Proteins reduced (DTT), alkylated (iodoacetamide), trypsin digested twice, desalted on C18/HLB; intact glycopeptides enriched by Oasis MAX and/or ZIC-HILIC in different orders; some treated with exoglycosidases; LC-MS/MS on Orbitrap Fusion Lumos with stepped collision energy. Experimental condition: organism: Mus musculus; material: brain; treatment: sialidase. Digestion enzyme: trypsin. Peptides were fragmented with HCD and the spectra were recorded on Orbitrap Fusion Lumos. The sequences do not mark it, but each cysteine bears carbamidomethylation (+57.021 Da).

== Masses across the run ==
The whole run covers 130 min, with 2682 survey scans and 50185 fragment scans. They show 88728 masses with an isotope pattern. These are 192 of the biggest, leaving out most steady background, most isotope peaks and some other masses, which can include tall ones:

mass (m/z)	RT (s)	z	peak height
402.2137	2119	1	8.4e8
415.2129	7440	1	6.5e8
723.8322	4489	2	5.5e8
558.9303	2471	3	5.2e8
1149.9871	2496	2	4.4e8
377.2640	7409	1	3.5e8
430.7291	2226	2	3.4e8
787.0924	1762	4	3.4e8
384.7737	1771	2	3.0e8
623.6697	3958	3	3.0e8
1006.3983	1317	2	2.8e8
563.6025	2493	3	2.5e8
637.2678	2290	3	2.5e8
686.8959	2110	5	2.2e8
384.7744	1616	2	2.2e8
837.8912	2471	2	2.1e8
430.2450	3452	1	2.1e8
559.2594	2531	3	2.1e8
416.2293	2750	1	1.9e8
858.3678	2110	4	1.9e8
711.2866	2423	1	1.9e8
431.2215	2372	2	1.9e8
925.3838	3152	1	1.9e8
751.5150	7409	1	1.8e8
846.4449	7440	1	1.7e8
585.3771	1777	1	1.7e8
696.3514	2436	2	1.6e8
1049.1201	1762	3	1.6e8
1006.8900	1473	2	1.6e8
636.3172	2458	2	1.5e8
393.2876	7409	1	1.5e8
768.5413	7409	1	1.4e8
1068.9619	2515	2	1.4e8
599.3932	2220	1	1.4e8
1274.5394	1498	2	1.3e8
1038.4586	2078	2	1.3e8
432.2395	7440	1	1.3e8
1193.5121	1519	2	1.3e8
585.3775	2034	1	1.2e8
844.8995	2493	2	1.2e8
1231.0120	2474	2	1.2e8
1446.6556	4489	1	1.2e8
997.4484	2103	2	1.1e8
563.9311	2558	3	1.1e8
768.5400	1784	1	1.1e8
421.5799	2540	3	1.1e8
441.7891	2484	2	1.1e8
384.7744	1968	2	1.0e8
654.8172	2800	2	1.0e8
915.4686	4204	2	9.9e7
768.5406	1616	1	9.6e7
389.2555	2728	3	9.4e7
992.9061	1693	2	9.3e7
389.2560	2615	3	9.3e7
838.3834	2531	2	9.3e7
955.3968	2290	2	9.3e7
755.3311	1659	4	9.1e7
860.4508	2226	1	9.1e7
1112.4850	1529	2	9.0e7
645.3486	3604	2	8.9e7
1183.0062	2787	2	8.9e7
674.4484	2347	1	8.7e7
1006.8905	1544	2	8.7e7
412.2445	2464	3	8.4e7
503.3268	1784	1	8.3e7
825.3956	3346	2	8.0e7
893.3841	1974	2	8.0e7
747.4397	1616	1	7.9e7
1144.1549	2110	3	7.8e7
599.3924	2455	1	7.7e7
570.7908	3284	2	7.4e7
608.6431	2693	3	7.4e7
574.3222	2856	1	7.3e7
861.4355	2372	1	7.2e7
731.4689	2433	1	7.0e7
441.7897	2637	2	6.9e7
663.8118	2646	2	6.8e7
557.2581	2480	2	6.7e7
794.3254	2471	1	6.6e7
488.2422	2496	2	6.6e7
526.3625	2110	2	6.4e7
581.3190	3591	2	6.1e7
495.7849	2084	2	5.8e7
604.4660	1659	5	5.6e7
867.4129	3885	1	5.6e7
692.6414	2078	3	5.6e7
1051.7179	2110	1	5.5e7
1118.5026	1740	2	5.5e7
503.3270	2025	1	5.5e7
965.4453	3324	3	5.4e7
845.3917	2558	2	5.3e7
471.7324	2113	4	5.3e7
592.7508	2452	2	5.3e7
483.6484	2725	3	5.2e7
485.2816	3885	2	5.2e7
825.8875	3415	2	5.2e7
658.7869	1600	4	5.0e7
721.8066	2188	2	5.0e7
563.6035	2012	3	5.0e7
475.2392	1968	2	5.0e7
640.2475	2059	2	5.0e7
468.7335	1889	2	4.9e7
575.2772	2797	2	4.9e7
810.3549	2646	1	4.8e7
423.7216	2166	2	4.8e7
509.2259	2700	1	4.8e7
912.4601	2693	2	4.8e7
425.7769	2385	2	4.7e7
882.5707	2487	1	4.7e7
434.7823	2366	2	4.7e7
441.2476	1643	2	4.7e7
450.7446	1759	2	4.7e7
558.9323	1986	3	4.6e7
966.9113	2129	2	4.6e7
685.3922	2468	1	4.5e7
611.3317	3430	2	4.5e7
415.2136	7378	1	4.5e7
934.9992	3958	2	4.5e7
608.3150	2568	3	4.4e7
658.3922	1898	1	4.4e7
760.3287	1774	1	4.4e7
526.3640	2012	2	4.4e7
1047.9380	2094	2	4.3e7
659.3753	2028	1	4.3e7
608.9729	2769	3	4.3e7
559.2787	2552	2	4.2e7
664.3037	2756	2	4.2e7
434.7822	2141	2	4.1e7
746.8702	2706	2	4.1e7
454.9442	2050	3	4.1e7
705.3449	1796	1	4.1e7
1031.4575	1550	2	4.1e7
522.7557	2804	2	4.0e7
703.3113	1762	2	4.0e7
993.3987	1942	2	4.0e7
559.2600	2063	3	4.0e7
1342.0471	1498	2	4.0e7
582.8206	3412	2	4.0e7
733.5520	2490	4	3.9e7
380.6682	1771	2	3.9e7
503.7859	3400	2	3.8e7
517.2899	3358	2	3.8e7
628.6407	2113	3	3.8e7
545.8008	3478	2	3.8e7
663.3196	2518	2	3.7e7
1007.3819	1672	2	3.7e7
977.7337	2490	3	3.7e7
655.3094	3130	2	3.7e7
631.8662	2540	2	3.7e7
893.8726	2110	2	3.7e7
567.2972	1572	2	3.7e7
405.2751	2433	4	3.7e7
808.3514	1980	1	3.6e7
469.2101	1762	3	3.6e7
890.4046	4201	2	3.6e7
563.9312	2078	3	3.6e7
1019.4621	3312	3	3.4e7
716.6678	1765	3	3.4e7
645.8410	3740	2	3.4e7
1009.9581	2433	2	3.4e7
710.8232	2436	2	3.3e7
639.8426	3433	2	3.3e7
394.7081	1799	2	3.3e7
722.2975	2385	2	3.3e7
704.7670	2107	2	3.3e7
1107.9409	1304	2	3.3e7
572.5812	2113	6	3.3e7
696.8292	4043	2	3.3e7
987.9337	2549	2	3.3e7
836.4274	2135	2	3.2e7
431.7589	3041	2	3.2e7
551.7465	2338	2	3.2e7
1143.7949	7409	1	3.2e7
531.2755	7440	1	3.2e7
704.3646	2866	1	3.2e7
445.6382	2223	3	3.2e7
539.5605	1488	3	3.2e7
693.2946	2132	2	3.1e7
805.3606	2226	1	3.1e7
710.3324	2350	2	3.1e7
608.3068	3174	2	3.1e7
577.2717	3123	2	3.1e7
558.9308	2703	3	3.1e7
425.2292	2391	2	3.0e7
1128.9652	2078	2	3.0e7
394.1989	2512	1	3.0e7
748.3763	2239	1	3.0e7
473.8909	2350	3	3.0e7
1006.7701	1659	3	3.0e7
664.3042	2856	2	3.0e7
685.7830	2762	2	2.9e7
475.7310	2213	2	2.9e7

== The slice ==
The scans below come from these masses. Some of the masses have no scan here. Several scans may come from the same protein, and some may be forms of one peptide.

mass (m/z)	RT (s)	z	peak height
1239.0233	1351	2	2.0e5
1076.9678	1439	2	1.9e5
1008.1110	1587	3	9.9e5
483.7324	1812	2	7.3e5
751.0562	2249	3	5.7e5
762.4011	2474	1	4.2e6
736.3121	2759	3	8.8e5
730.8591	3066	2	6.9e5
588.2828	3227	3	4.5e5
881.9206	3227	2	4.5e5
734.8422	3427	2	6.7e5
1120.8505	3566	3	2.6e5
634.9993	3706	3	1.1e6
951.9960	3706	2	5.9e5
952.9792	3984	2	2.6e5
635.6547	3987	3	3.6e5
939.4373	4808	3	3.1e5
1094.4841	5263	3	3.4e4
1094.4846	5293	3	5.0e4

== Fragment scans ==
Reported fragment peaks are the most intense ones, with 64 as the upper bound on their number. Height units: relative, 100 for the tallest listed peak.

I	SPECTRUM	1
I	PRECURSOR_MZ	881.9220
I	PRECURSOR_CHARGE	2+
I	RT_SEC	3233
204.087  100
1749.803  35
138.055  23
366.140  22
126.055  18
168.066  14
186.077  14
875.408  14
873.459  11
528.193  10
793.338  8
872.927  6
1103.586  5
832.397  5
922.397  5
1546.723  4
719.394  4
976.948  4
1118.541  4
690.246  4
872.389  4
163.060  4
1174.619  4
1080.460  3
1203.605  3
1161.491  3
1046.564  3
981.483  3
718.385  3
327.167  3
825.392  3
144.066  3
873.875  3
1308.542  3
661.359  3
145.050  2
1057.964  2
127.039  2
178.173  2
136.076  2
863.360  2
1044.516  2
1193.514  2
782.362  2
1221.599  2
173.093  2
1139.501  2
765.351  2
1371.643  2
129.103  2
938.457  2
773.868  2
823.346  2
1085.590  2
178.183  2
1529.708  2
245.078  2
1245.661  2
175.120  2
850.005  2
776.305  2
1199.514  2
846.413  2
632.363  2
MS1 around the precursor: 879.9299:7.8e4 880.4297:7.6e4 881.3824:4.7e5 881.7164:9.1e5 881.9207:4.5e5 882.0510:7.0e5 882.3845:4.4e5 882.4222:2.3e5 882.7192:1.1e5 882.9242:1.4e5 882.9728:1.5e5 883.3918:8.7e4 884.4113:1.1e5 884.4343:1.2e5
Peak identities: 175.120 = y1 +R, 825.392 = y8, 981.483 = y10 +GV, 1118.541 = y11 +H, 782.362 = b8, 938.457 = b10 +GV, 872.927 = prec-H2O++
Hits:
1) SGTGGWVHGVSFSASGNR | 45%

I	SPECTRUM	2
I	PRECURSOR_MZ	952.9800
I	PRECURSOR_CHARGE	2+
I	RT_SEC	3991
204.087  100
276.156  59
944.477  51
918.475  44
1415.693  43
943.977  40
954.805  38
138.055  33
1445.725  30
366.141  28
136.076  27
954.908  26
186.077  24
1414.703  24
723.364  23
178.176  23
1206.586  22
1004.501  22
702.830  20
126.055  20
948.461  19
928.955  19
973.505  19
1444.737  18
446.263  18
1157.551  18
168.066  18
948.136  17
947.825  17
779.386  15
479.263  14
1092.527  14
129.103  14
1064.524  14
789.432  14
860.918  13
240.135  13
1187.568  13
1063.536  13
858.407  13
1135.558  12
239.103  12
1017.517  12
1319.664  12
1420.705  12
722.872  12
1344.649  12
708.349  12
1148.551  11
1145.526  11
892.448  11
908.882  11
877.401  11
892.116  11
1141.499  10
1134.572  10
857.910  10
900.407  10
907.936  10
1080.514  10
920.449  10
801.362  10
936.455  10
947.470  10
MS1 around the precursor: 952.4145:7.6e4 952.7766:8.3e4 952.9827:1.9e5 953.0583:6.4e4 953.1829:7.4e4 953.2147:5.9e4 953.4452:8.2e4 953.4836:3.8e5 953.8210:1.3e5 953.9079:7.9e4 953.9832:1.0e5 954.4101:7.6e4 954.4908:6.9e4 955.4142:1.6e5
Peak identities: 276.156 = y2 +Q[Deamidated]K, 1092.527 = y9, 1319.664 = y11 +LN, 1420.705 = y12 +T, 779.386 = y13++ +H, 860.918 = y14++ +Y, 129.103 = y1-H2O, 943.977 = prec-H2O++, 136.076 = immonium Y, 944.477 = prec-H2O++ isotope
Hits:
1) AIYHTLNLCN[Deamidated]IDVTQ[Deamidated]K | 65%

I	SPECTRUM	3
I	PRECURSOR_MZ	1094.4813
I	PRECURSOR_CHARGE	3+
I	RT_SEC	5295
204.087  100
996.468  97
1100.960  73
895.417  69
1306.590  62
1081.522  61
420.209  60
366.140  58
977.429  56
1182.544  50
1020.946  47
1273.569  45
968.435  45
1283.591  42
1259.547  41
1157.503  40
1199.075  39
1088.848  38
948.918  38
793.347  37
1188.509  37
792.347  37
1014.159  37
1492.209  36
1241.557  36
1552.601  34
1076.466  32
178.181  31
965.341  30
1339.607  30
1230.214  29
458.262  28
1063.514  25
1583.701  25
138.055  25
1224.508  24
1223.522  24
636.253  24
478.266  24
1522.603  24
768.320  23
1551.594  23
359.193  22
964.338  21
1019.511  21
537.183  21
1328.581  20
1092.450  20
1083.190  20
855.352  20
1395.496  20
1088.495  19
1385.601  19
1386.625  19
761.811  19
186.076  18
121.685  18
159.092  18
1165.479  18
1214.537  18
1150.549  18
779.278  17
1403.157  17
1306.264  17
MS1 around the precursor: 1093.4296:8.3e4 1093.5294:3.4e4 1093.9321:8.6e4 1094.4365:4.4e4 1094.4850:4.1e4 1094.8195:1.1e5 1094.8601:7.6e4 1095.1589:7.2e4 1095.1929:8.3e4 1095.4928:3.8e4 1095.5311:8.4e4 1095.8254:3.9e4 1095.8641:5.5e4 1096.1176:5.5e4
Peak identities: 420.209 = y4, 895.417 = y9, 996.468 = y10 +T, 1182.544 = y11 +W, 1283.591 = y12 +T, 1583.701 = y15 +N[Deamidated]GQ, 792.347 = y15++, 948.918 = y18++ +PSE, 977.429 = y19++ +G, 1020.946 = y20++ +S, 1100.960 = y21++ +C, 1157.503 = y22++ +L, 768.320 = b7, 855.352 = b8 +S, 968.435 = b9 +L, 1081.522 = b10 +L, 1241.557 = b11 +C, 1328.581 = b12 +S, 1385.601 = b13 +G, 1092.450 = y21-NH3++, 1063.514 = b10-H2O, 159.092 = immonium W
Hits:
1) VFDAGDYSLLCSGPSEN[Deamidated]GQTWTGGDFVSADK | 75%
2) VFDAGDYSLLCSGPSENGQ[Deamidated]TWTGGDFVSADK | 15%
Localization is not certain.

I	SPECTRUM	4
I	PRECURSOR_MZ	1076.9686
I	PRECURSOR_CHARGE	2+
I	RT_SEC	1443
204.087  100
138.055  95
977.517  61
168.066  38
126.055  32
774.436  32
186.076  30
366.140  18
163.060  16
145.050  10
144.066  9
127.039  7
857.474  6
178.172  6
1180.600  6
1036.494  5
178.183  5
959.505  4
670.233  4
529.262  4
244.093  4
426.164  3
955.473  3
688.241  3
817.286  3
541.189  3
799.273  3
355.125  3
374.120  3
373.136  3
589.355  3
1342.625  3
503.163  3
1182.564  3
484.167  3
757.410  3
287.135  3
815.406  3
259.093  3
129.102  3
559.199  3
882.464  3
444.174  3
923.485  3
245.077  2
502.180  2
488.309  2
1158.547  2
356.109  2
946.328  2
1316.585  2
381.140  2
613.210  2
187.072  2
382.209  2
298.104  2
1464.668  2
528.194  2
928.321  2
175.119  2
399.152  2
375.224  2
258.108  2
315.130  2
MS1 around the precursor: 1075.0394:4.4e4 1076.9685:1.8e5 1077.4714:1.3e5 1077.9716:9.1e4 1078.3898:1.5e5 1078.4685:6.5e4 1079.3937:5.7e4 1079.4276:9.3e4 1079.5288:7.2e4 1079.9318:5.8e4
Peak identities: 488.309 = y4, 589.355 = y5 +T, 287.135 = b3 +NAT, 529.262 = b5 +EI, 129.102 = y1-H2O, 399.152 = b4-NH3, 138.055 = ox HexNAc fragment, 144.066 = ox HexNAc fragment, 168.066 = ox HexNAc-2H2O, 186.076 = ox HexNAc-H2O, 204.087 = ox HexNAc, 366.140 = ox HexHexNAc, 528.194 = ox Hex2HexNAc, 774.436 = Y0, 977.517 = Y1, 1180.600 = Y2, 1342.625 = Y3
Hits:
1) NATEIVK, glycosylated (about 1378 Da of glycan, composition uncertain) | 90%

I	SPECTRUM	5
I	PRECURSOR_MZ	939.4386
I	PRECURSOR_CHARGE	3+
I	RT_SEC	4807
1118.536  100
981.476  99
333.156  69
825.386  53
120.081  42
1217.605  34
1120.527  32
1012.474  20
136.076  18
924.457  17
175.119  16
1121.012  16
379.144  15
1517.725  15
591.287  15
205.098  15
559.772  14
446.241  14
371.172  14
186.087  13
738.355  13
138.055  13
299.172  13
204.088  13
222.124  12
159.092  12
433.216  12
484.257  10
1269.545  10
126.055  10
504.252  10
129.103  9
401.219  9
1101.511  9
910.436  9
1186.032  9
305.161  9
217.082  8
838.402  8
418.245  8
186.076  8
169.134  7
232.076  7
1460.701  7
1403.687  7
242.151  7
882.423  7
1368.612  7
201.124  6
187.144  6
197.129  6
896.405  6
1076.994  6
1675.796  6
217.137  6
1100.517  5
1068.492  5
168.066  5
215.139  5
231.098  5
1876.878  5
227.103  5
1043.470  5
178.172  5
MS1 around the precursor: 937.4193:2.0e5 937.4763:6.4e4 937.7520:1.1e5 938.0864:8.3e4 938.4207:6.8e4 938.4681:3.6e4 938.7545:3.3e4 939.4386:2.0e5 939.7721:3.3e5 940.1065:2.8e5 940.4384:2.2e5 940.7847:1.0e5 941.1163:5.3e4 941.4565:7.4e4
Peak identities: 175.119 = y1 +R, 433.216 = y4 +SGN, 504.252 = y5 +A, 591.287 = y6 +S, 738.355 = y7 +F, 825.386 = y8 +S, 924.457 = y9 +V, 981.476 = y10 +G, 1118.536 = y11 +H, 559.772 = y11++, 1217.605 = y12 +V, 1403.687 = y13 +W, 1460.701 = y14 +G, 1517.725 = y15 +G, 1675.796 = y17 +GT, 838.402 = y17++, 910.436 = y19++ +GS, 1876.878 = y20 +G, 1012.474 = y21++ +F, 1076.994 = y22++ +E, 1186.032 = y24++ +MS, 205.098 = b2 +FG, 333.156 = b3 +Q, 446.241 = b4 +L, 1100.517 = y11-H2O, 1101.511 = y11-NH3, 1068.492 = y22-NH3++, 305.161 = a3, 418.245 = a4, 186.087 = internal GQ, 217.082 = internal SE, 242.151 = internal QL, 299.172 = internal GQL, 120.081 = immonium F, 159.092 = immonium W
Hits:
1) FGQLMSEFGGSGTGGWVHGVSFSASGNR | 99%

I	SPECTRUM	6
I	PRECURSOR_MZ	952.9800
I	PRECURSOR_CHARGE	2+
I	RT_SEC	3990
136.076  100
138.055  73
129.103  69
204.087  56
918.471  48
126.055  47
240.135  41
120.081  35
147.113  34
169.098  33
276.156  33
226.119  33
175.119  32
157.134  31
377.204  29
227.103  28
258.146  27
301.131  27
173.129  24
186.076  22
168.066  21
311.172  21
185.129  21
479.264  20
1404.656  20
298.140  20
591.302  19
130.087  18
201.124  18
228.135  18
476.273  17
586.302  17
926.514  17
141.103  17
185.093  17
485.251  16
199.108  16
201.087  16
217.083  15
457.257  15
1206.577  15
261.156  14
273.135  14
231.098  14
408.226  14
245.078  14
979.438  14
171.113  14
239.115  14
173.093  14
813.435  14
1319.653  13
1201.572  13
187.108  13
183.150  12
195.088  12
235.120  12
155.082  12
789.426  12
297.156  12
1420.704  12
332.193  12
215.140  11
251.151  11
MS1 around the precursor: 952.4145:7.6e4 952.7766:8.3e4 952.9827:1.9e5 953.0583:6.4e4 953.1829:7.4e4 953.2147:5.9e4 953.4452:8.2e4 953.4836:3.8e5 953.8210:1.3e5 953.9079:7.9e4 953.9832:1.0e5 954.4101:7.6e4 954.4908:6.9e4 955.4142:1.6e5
Peak identities: 147.113 = y1 +K, 276.156 = y2 +Q[Deamidated], 377.204 = y3 +T, 476.273 = y4 +V, 591.302 = y5 +D, 979.438 = y8 +CN[Deamidated]I, 1206.577 = y10 +NL, 1319.653 = y11 +L, 1420.704 = y12 +T, 185.129 = b2 +AI, 485.251 = b4 +YH, 586.302 = b5 +T, 813.435 = b7 +LN, 926.514 = b8 +L, 1201.572 = b10 +CN[Deamidated], 129.103 = y1-H2O, 130.087 = y1-NH3, 258.146 = y2-H2O, 157.134 = a2, 457.257 = a4, 136.076 = immonium Y
Hits:
1) AIYHTLNLCN[Deamidated]IDVTQ[Deamidated]K | 99%

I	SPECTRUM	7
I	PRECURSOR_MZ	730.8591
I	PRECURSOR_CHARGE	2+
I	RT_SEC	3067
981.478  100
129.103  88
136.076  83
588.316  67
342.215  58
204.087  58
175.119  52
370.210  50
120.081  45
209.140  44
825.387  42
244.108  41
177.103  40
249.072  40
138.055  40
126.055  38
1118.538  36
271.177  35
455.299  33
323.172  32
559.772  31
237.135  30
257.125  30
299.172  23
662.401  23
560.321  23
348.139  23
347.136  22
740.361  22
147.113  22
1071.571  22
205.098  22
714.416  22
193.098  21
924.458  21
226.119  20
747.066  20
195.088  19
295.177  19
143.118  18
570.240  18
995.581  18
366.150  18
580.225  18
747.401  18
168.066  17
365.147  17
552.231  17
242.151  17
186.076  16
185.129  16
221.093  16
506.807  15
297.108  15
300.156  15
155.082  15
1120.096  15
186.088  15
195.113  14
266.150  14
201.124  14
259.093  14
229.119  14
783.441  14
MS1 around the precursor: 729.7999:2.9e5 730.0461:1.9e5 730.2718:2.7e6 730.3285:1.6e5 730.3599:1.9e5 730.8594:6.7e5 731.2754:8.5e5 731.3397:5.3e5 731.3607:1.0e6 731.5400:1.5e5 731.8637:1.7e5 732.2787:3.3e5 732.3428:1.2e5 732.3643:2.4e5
Against scan 5, the neutral mass is about 1355.59 Da lighter. Shared peaks include that scan's y1, y8, y9, y10, y11 and y11++.
Peak identities: 175.119 = y1 +R, 825.387 = y8, 924.458 = y9 +V, 981.478 = y10 +G, 1118.538 = y11 +H, 559.772 = y11++, 244.108 = b2 +GW, 120.081 = immonium F
Hits:
1) GWVHGVSFSASGNR | 90%

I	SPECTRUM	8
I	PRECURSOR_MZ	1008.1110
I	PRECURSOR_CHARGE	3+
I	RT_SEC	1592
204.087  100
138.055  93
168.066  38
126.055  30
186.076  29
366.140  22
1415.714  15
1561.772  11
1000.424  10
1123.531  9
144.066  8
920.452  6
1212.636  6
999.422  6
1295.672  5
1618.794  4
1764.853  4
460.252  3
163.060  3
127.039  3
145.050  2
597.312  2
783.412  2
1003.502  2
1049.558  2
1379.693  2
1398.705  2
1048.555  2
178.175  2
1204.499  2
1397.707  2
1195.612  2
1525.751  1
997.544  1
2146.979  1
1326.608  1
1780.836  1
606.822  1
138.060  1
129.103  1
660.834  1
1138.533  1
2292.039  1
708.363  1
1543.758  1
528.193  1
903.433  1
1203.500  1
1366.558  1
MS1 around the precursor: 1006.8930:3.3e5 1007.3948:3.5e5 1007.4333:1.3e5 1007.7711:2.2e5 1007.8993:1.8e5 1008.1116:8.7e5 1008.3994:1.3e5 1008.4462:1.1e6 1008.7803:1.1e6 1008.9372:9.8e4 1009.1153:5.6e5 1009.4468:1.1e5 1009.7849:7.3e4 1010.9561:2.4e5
Peak identities: 460.252 = y4, 597.312 = y5 +H, 783.412 = y7 +SV, 997.544 = y9 +TI, 920.452 = b9-NH3, 138.055 = ox HexNAc fragment, 144.066 = ox HexNAc fragment, 168.066 = ox HexNAc-2H2O, 186.076 = ox HexNAc-H2O, 204.087 = ox HexNAc, 366.140 = ox HexHexNAc, 528.193 = ox Hex2HexNAc, 606.822 = Y0++, 708.363 = Y1++, 1212.636 = Y0, 1415.714 = Y1, 1561.772 = Y1+Fuc, 1618.794 = Y2, 1764.853 = Y2+Fuc, 1780.836 = Y3
Hits:
1) N[Glycan:HexNAc5Hex4Fuc1]TTISVHPSTR | 90%

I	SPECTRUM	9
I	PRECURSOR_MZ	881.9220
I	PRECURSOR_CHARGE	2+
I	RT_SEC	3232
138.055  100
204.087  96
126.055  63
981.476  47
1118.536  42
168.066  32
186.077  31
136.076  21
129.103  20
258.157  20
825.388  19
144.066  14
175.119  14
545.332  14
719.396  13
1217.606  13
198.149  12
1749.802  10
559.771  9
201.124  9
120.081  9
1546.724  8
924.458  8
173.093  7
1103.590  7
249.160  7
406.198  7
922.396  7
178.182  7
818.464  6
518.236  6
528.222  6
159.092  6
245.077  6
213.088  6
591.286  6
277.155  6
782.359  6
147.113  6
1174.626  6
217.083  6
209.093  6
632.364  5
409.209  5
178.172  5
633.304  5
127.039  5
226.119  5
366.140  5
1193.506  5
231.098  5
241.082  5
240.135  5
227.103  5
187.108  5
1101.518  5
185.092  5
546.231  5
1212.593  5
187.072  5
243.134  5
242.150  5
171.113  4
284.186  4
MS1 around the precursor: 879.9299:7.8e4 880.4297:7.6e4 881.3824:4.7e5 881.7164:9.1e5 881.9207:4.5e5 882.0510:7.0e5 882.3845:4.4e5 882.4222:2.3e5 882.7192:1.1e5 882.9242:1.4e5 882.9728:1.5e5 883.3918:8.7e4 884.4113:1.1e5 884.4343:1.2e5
Relative to scan 7, the neutral mass is about 302.13 Da heavier. The peaks in common include scan 7's y1, y8, y9, y10, y11 and y11++. Shifted by that mass: scan 7's b2 to 546.231 (b6 here).
Peak identities: 175.119 = y1 +R, 591.286 = y6, 825.388 = y8 +SF, 924.458 = y9 +V, 981.476 = y10 +G, 1118.536 = y11 +H, 559.771 = y11++, 1217.606 = y12 +V, 546.231 = b6, 782.359 = b8 +VH, 1101.518 = y11-NH3, 528.222 = b6-H2O, 518.236 = a6, 120.081 = immonium F, 159.092 = immonium W
Hits:
1) SGTGGWVHGVSFSASGNR | 90%

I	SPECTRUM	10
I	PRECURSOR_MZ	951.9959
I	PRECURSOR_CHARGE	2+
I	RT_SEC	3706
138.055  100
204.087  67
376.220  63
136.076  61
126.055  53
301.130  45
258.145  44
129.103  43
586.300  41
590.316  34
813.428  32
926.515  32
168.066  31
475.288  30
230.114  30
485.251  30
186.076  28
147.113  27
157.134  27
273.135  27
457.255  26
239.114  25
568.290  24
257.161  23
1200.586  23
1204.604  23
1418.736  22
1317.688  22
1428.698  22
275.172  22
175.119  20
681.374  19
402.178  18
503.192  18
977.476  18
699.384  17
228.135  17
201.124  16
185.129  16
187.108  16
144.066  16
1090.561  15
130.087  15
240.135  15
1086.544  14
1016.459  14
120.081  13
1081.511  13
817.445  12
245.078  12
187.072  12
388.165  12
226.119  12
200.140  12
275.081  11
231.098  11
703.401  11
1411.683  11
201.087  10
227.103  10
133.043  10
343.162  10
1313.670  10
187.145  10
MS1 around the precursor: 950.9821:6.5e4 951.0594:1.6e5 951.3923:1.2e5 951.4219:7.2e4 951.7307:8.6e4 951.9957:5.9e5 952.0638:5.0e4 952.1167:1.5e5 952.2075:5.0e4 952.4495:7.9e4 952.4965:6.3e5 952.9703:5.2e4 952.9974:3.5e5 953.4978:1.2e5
Compared with scan 6, the neutral mass is about 1.97 Da lighter. Shared peaks include scan 6's b2, b4, b5, b7, b8 and y1. Moved by the same mass: scan 6's y8 to 977.476, y10 to 1204.604, y11 to 1317.688, y12 to 1418.736.
Peak identities: 147.113 = y1 +K, 275.172 = y2 +Q, 376.220 = y3 +T, 475.288 = y4 +V, 590.316 = y5 +D, 703.401 = y6 +I, 817.445 = y7 +N, 977.476 = y8 +C, 1090.561 = y9 +L, 1204.604 = y10 +N, 1317.688 = y11 +L, 1418.736 = y12 +T, 185.129 = b2 +AI, 485.251 = b4 +YH, 586.300 = b5 +T, 699.384 = b6 +L, 813.428 = b7 +N, 926.515 = b8 +L, 1086.544 = b9 +C, 1200.586 = b10 +N, 1313.670 = b11 +I, 1428.698 = b12 +D, 129.103 = y1-H2O, 130.087 = y1-NH3, 257.161 = y2-H2O, 258.145 = y2-NH3, 568.290 = b5-H2O, 681.374 = b6-H2O, 1411.683 = b12-NH3, 157.134 = a2, 457.255 = a4, 200.140 = internal LN-CO, 201.124 = internal VT, 228.135 = internal LN, 230.114 = internal TQ, 239.114 = internal HT, 273.135 = internal YH-CO, 275.081 = internal CN, 301.130 = internal YH, 343.162 = internal NID, 388.165 = internal NLC, 402.178 = internal YHT, 503.192 = internal CNID, 133.043 = immonium C(cam), 136.076 = immonium Y
Hits:
1) AIYHTLNLCNIDVTQK | 99%

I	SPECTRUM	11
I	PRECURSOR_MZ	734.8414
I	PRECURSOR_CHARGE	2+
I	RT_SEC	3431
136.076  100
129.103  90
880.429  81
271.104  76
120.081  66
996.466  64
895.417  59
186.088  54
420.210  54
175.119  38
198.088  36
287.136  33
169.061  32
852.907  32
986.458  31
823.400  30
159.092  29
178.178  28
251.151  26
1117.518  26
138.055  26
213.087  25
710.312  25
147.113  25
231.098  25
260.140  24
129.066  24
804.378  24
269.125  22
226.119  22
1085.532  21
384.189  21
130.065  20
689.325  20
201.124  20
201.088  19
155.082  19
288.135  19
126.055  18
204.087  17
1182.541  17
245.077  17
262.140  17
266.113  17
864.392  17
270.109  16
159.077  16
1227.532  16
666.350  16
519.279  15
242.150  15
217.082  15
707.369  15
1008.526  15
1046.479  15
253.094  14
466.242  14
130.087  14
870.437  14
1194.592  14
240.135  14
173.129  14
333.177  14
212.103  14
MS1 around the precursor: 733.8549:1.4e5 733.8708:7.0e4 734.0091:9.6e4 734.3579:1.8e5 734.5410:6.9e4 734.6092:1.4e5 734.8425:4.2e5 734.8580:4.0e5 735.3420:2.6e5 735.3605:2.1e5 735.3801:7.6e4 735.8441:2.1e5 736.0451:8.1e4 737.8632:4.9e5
Peak identities: 147.113 = y1 +K, 262.140 = y2 +D, 333.177 = y3 +A, 420.210 = y4 +S, 519.279 = y5 +V, 666.350 = y6 +F, 895.417 = y9 +GGD, 996.466 = y10 +T, 1182.541 = y11 +W, 186.088 = b2 +GQ, 287.136 = b3 +T, 129.103 = y1-H2O, 130.087 = y1-NH3, 169.061 = b2-NH3, 269.125 = b3-H2O, 270.109 = b3-NH3, 120.081 = immonium F, 159.092 = immonium W
Hits:
1) GQTWTGGDFVSADK | 99%

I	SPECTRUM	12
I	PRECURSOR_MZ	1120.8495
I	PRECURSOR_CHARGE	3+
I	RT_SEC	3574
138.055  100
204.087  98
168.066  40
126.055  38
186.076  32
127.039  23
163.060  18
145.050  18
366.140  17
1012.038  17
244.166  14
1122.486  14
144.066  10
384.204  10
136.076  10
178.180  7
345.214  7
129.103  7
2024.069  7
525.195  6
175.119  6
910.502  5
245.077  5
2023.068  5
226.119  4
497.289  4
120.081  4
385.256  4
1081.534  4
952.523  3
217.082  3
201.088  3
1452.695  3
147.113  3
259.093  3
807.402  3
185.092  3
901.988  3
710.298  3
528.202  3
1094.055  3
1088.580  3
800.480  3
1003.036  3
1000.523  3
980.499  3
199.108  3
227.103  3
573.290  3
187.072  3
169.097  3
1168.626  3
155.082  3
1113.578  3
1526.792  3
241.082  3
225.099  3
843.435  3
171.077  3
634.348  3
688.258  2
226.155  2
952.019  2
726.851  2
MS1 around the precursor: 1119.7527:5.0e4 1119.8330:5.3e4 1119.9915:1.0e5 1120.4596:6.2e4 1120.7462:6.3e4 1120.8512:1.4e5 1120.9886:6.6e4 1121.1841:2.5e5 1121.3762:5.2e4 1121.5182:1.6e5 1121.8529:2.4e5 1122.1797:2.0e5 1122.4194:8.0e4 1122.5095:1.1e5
Peak identities: 147.113 = y1 +K, 244.166 = y2 +P, 345.214 = y3 +T, 384.204 = b3 +VFH, 497.289 = b4 +I, 634.348 = b5 +H, 129.103 = y1-H2O, 226.155 = y2-H2O, 138.055 = ox HexNAc fragment, 144.066 = ox HexNAc fragment, 168.066 = ox HexNAc-2H2O, 186.076 = ox HexNAc-H2O, 204.087 = ox HexNAc, 366.140 = ox HexHexNAc, 910.502 = Y0++, 1012.038 = Y1++, 1113.578 = Y2++, 2023.068 = Y1, 199.108 = internal TP, 217.082 = internal ES, 120.081 = immonium F, 2024.069 = Y1 isotope
Hits:
1) VFHIHN[Glycan:HexNAc2Hex7]ESWVLLTPK | 90%

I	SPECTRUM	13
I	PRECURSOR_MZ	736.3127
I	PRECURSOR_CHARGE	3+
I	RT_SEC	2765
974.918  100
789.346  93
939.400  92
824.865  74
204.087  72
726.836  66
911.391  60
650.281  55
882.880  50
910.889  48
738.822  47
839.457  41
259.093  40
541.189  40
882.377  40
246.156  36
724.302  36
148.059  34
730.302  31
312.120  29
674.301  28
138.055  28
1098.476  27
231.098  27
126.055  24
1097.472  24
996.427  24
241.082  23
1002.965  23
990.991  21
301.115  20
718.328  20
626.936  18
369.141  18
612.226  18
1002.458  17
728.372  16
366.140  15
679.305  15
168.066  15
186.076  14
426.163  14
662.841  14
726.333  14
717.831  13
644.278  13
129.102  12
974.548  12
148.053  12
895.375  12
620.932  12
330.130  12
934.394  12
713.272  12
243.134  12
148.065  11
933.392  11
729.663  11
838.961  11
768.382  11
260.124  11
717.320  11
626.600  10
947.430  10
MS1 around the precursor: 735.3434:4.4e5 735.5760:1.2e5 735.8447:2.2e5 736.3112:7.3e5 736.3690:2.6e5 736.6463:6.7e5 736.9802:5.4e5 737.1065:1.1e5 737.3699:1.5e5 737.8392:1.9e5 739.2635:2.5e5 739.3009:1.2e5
Peak identities: 246.156 = y2 +AR, 674.301 = y12++, 738.822 = y13++ +E, 789.346 = y14++ +T, 824.865 = y15++ +A, 882.377 = y16++ +D, 910.889 = y17++ +G, 939.400 = y18++ +G, 626.600 = y18+++, 974.918 = y19++ +A, 650.281 = y19+++, 259.093 = b2 +EQ[Deamidated], 330.130 = b3 +A, 241.082 = b2-H2O, 312.120 = b3-H2O, 369.141 = b4-H2O, 426.163 = b5-H2O, 541.189 = b6-H2O, 612.226 = b7-H2O, 713.272 = b8-H2O, 231.098 = a2, 730.302 = prec-H2O+++, 301.115 = internal AGGD, 626.936 = y18+++ isotope, 882.880 = y16++ isotope, 911.391 = y17++ isotope
Hits:
1) EQ[Deamidated]AGGDATENFEDVGHSTDAR | 85%

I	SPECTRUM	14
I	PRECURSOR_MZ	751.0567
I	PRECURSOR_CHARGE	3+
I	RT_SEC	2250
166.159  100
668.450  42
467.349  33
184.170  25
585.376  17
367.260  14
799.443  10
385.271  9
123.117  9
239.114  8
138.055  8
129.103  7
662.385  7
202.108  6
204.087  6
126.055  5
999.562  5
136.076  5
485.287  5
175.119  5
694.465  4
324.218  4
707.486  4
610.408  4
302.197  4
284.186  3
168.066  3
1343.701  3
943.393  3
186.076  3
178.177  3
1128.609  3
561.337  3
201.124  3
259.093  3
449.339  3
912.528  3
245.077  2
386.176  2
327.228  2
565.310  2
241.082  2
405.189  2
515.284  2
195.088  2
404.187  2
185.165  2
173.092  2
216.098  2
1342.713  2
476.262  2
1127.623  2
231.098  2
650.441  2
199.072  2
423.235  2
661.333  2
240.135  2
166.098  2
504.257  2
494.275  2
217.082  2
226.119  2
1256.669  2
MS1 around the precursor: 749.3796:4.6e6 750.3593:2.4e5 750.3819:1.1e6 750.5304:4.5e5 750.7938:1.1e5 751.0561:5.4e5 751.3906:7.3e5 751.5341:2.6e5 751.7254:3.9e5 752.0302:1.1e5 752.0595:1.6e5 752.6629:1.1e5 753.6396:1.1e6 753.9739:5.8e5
Peak identities: 175.119 = y1 +R, 561.337 = y5, 662.385 = y6 +T, 799.443 = y7 +H, 912.528 = y8 +I, 999.562 = y9 +S, 1127.623 = y10 +Q, 1256.669 = y11 +Q[Deamidated], 1343.701 = y12 +S, 239.114 = b2 +HT, 423.235 = b4 +AL, 494.275 = b5 +A, 565.310 = b6 +A, 476.262 = b5-H2O
Hits:
1) HTALAANTQSQ[Deamidated]QSIHTTTLAR | 40%
2) HTALAANTQSQQ[Deamidated]SIHTTTLAR | 30%
3) HTALAANTQ[Deamidated]SQQSIHTTTLAR | 10%
Localization is not certain.

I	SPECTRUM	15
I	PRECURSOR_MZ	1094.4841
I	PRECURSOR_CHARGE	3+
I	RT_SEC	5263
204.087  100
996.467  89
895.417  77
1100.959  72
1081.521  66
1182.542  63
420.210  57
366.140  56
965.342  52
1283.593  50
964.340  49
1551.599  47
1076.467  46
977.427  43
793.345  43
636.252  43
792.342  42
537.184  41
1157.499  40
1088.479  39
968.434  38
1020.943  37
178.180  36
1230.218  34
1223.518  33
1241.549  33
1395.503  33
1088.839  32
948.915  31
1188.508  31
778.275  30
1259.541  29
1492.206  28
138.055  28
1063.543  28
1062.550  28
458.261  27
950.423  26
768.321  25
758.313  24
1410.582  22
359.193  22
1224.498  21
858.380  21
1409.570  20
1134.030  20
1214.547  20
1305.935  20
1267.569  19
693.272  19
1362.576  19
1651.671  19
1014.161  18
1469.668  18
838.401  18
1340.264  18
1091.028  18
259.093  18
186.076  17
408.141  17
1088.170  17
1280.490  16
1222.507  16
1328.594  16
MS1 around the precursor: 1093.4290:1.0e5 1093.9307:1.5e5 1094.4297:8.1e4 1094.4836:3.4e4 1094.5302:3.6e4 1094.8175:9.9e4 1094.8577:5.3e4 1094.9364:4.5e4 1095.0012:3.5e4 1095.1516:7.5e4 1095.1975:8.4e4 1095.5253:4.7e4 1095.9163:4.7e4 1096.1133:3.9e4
Relative to scan 11, this peptide measures about 1812.76 Da heavier. The peaks in common include scan 11's y4, y9, y10 and y11.
Peak identities: 420.210 = y4, 838.401 = y8, 895.417 = y9 +G, 996.467 = y10 +T, 1182.542 = y11 +W, 1283.593 = y12 +T, 1469.668 = y14 +GQ[Deamidated], 792.342 = y15++ +N, 948.915 = y18++ +PSE, 977.427 = y19++ +G, 1020.943 = y20++ +S, 1100.959 = y21++ +C, 1157.499 = y22++ +L, 768.321 = b7, 968.434 = b9 +SL, 1081.521 = b10 +L, 1241.549 = b11 +C, 1328.594 = b12 +S, 950.423 = b9-H2O, 1088.479 = prec-H2O+++
Hits:
1) VFDAGDYSLLCSGPSENGQ[Deamidated]TWTGGDFVSADK | 55%
2) VFDAGDYSLLCSGPSEN[Deamidated]GQTWTGGDFVSADK | 35%
Localization is not certain.

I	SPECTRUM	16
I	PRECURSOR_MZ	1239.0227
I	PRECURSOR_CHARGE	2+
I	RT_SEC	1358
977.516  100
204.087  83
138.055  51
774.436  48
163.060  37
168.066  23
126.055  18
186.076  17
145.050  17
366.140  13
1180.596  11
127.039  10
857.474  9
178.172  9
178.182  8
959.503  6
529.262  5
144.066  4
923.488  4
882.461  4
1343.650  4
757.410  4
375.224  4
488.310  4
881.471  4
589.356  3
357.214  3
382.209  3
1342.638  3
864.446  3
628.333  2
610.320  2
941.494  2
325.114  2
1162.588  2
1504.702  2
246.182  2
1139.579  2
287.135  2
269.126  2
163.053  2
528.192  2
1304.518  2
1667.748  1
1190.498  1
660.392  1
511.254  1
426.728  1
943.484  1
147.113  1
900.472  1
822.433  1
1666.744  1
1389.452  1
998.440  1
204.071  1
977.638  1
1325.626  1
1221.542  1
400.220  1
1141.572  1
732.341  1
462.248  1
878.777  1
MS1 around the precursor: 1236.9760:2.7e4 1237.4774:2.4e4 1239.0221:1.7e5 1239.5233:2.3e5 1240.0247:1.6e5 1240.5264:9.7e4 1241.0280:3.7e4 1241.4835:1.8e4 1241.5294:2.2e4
Peak identities: 147.113 = y1 +K, 246.182 = y2 +V, 488.310 = y4 +EI, 589.356 = y5 +T, 660.392 = y6 +A, 287.135 = b3 +NAT, 529.262 = b5 +EI, 628.333 = b6 +V, 269.126 = b3-H2O, 511.254 = b5-H2O, 610.320 = b6-H2O, 138.055 = ox HexNAc fragment, 144.066 = ox HexNAc fragment, 168.066 = ox HexNAc-2H2O, 186.076 = ox HexNAc-H2O, 204.087 = ox HexNAc, 366.140 = ox HexHexNAc, 528.192 = ox Hex2HexNAc, 774.436 = Y0, 977.516 = Y1, 1180.596 = Y2, 1342.638 = Y3, 1504.702 = Y4, 1666.744 = Y5, 1343.650 = Y3 isotope, 1667.748 = Y5 isotope
Hits:
1) NATEIVK, glycosylated (about 1703 Da of glycan, composition uncertain) | 90%

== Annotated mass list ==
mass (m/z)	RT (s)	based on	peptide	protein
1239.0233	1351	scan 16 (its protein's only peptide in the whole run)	NATEIVK, glycosylated (about 1703 Da of glycan, composition uncertain)	Muc12 (rests on one peptide)
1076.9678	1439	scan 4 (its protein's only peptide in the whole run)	NATEIVK plus an N-glycan near 1378 Da; its composition is open	Muc12 (rests on one peptide)
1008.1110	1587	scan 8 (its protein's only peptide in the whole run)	N[Glycan:HexNAc5Hex4Fuc1]TTISVHPSTR	Vcam1 (rests on one peptide)
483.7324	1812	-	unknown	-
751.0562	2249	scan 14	HTALAANTQSQ[Deamidated]QSIHTTTLAR (site uncertain)	Wdr7
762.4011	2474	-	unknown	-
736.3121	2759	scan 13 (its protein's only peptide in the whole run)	EQ[Deamidated]AGGDATENFEDVGHSTDAR	Cyb5a (rests on one peptide)
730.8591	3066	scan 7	GWVHGVSFSASGNR	Arpc1a
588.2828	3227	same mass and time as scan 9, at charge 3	SGTGGWVHGVSFSASGNR	Arpc1a
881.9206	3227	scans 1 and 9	SGTGGWVHGVSFSASGNR	Arpc1a
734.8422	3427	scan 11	GQTWTGGDFVSADK	Wdr7
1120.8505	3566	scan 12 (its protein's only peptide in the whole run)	VFHIHN[Glycan:HexNAc2Hex7]ESWVLLTPK	Atrn (rests on one peptide)
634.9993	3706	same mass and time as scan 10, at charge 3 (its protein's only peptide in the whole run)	AIYHTLNLCNIDVTQK	Atp6v0a1 (rests on one peptide)
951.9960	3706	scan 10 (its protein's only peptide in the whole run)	AIYHTLNLCNIDVTQK	Atp6v0a1 (rests on one peptide)
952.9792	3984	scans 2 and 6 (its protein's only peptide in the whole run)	AIYHTLNLCN[Deamidated]IDVTQ[Deamidated]K	Atp6v0a1 (rests on one peptide)
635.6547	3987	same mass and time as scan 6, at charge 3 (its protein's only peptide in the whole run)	AIYHTLNLCN[Deamidated]IDVTQ[Deamidated]K	Atp6v0a1 (rests on one peptide)
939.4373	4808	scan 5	FGQLMSEFGGSGTGGWVHGVSFSASGNR	Arpc1a
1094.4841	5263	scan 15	VFDAGDYSLLCSGPSENGQ[Deamidated]TWTGGDFVSADK (site uncertain)	Wdr7
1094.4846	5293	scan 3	VFDAGDYSLLCSGPSEN[Deamidated]GQTWTGGDFVSADK (site uncertain)	Wdr7

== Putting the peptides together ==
- Scans 3, 11, 14 and 15: 3 peptides of WD repeat-containing protein 7 (Wdr7, Q920I9). These scans cover residues 240-270 and 1280-1300 of its 1489 residues.
- Scans 5, 7 and 9: 3 peptides of Actin-related protein 2/3 complex subunit 1A (Arpc1a, Q9R0Q6). These scans cover residues 191-218 of its 370 residues. Scan 1 may belong here too.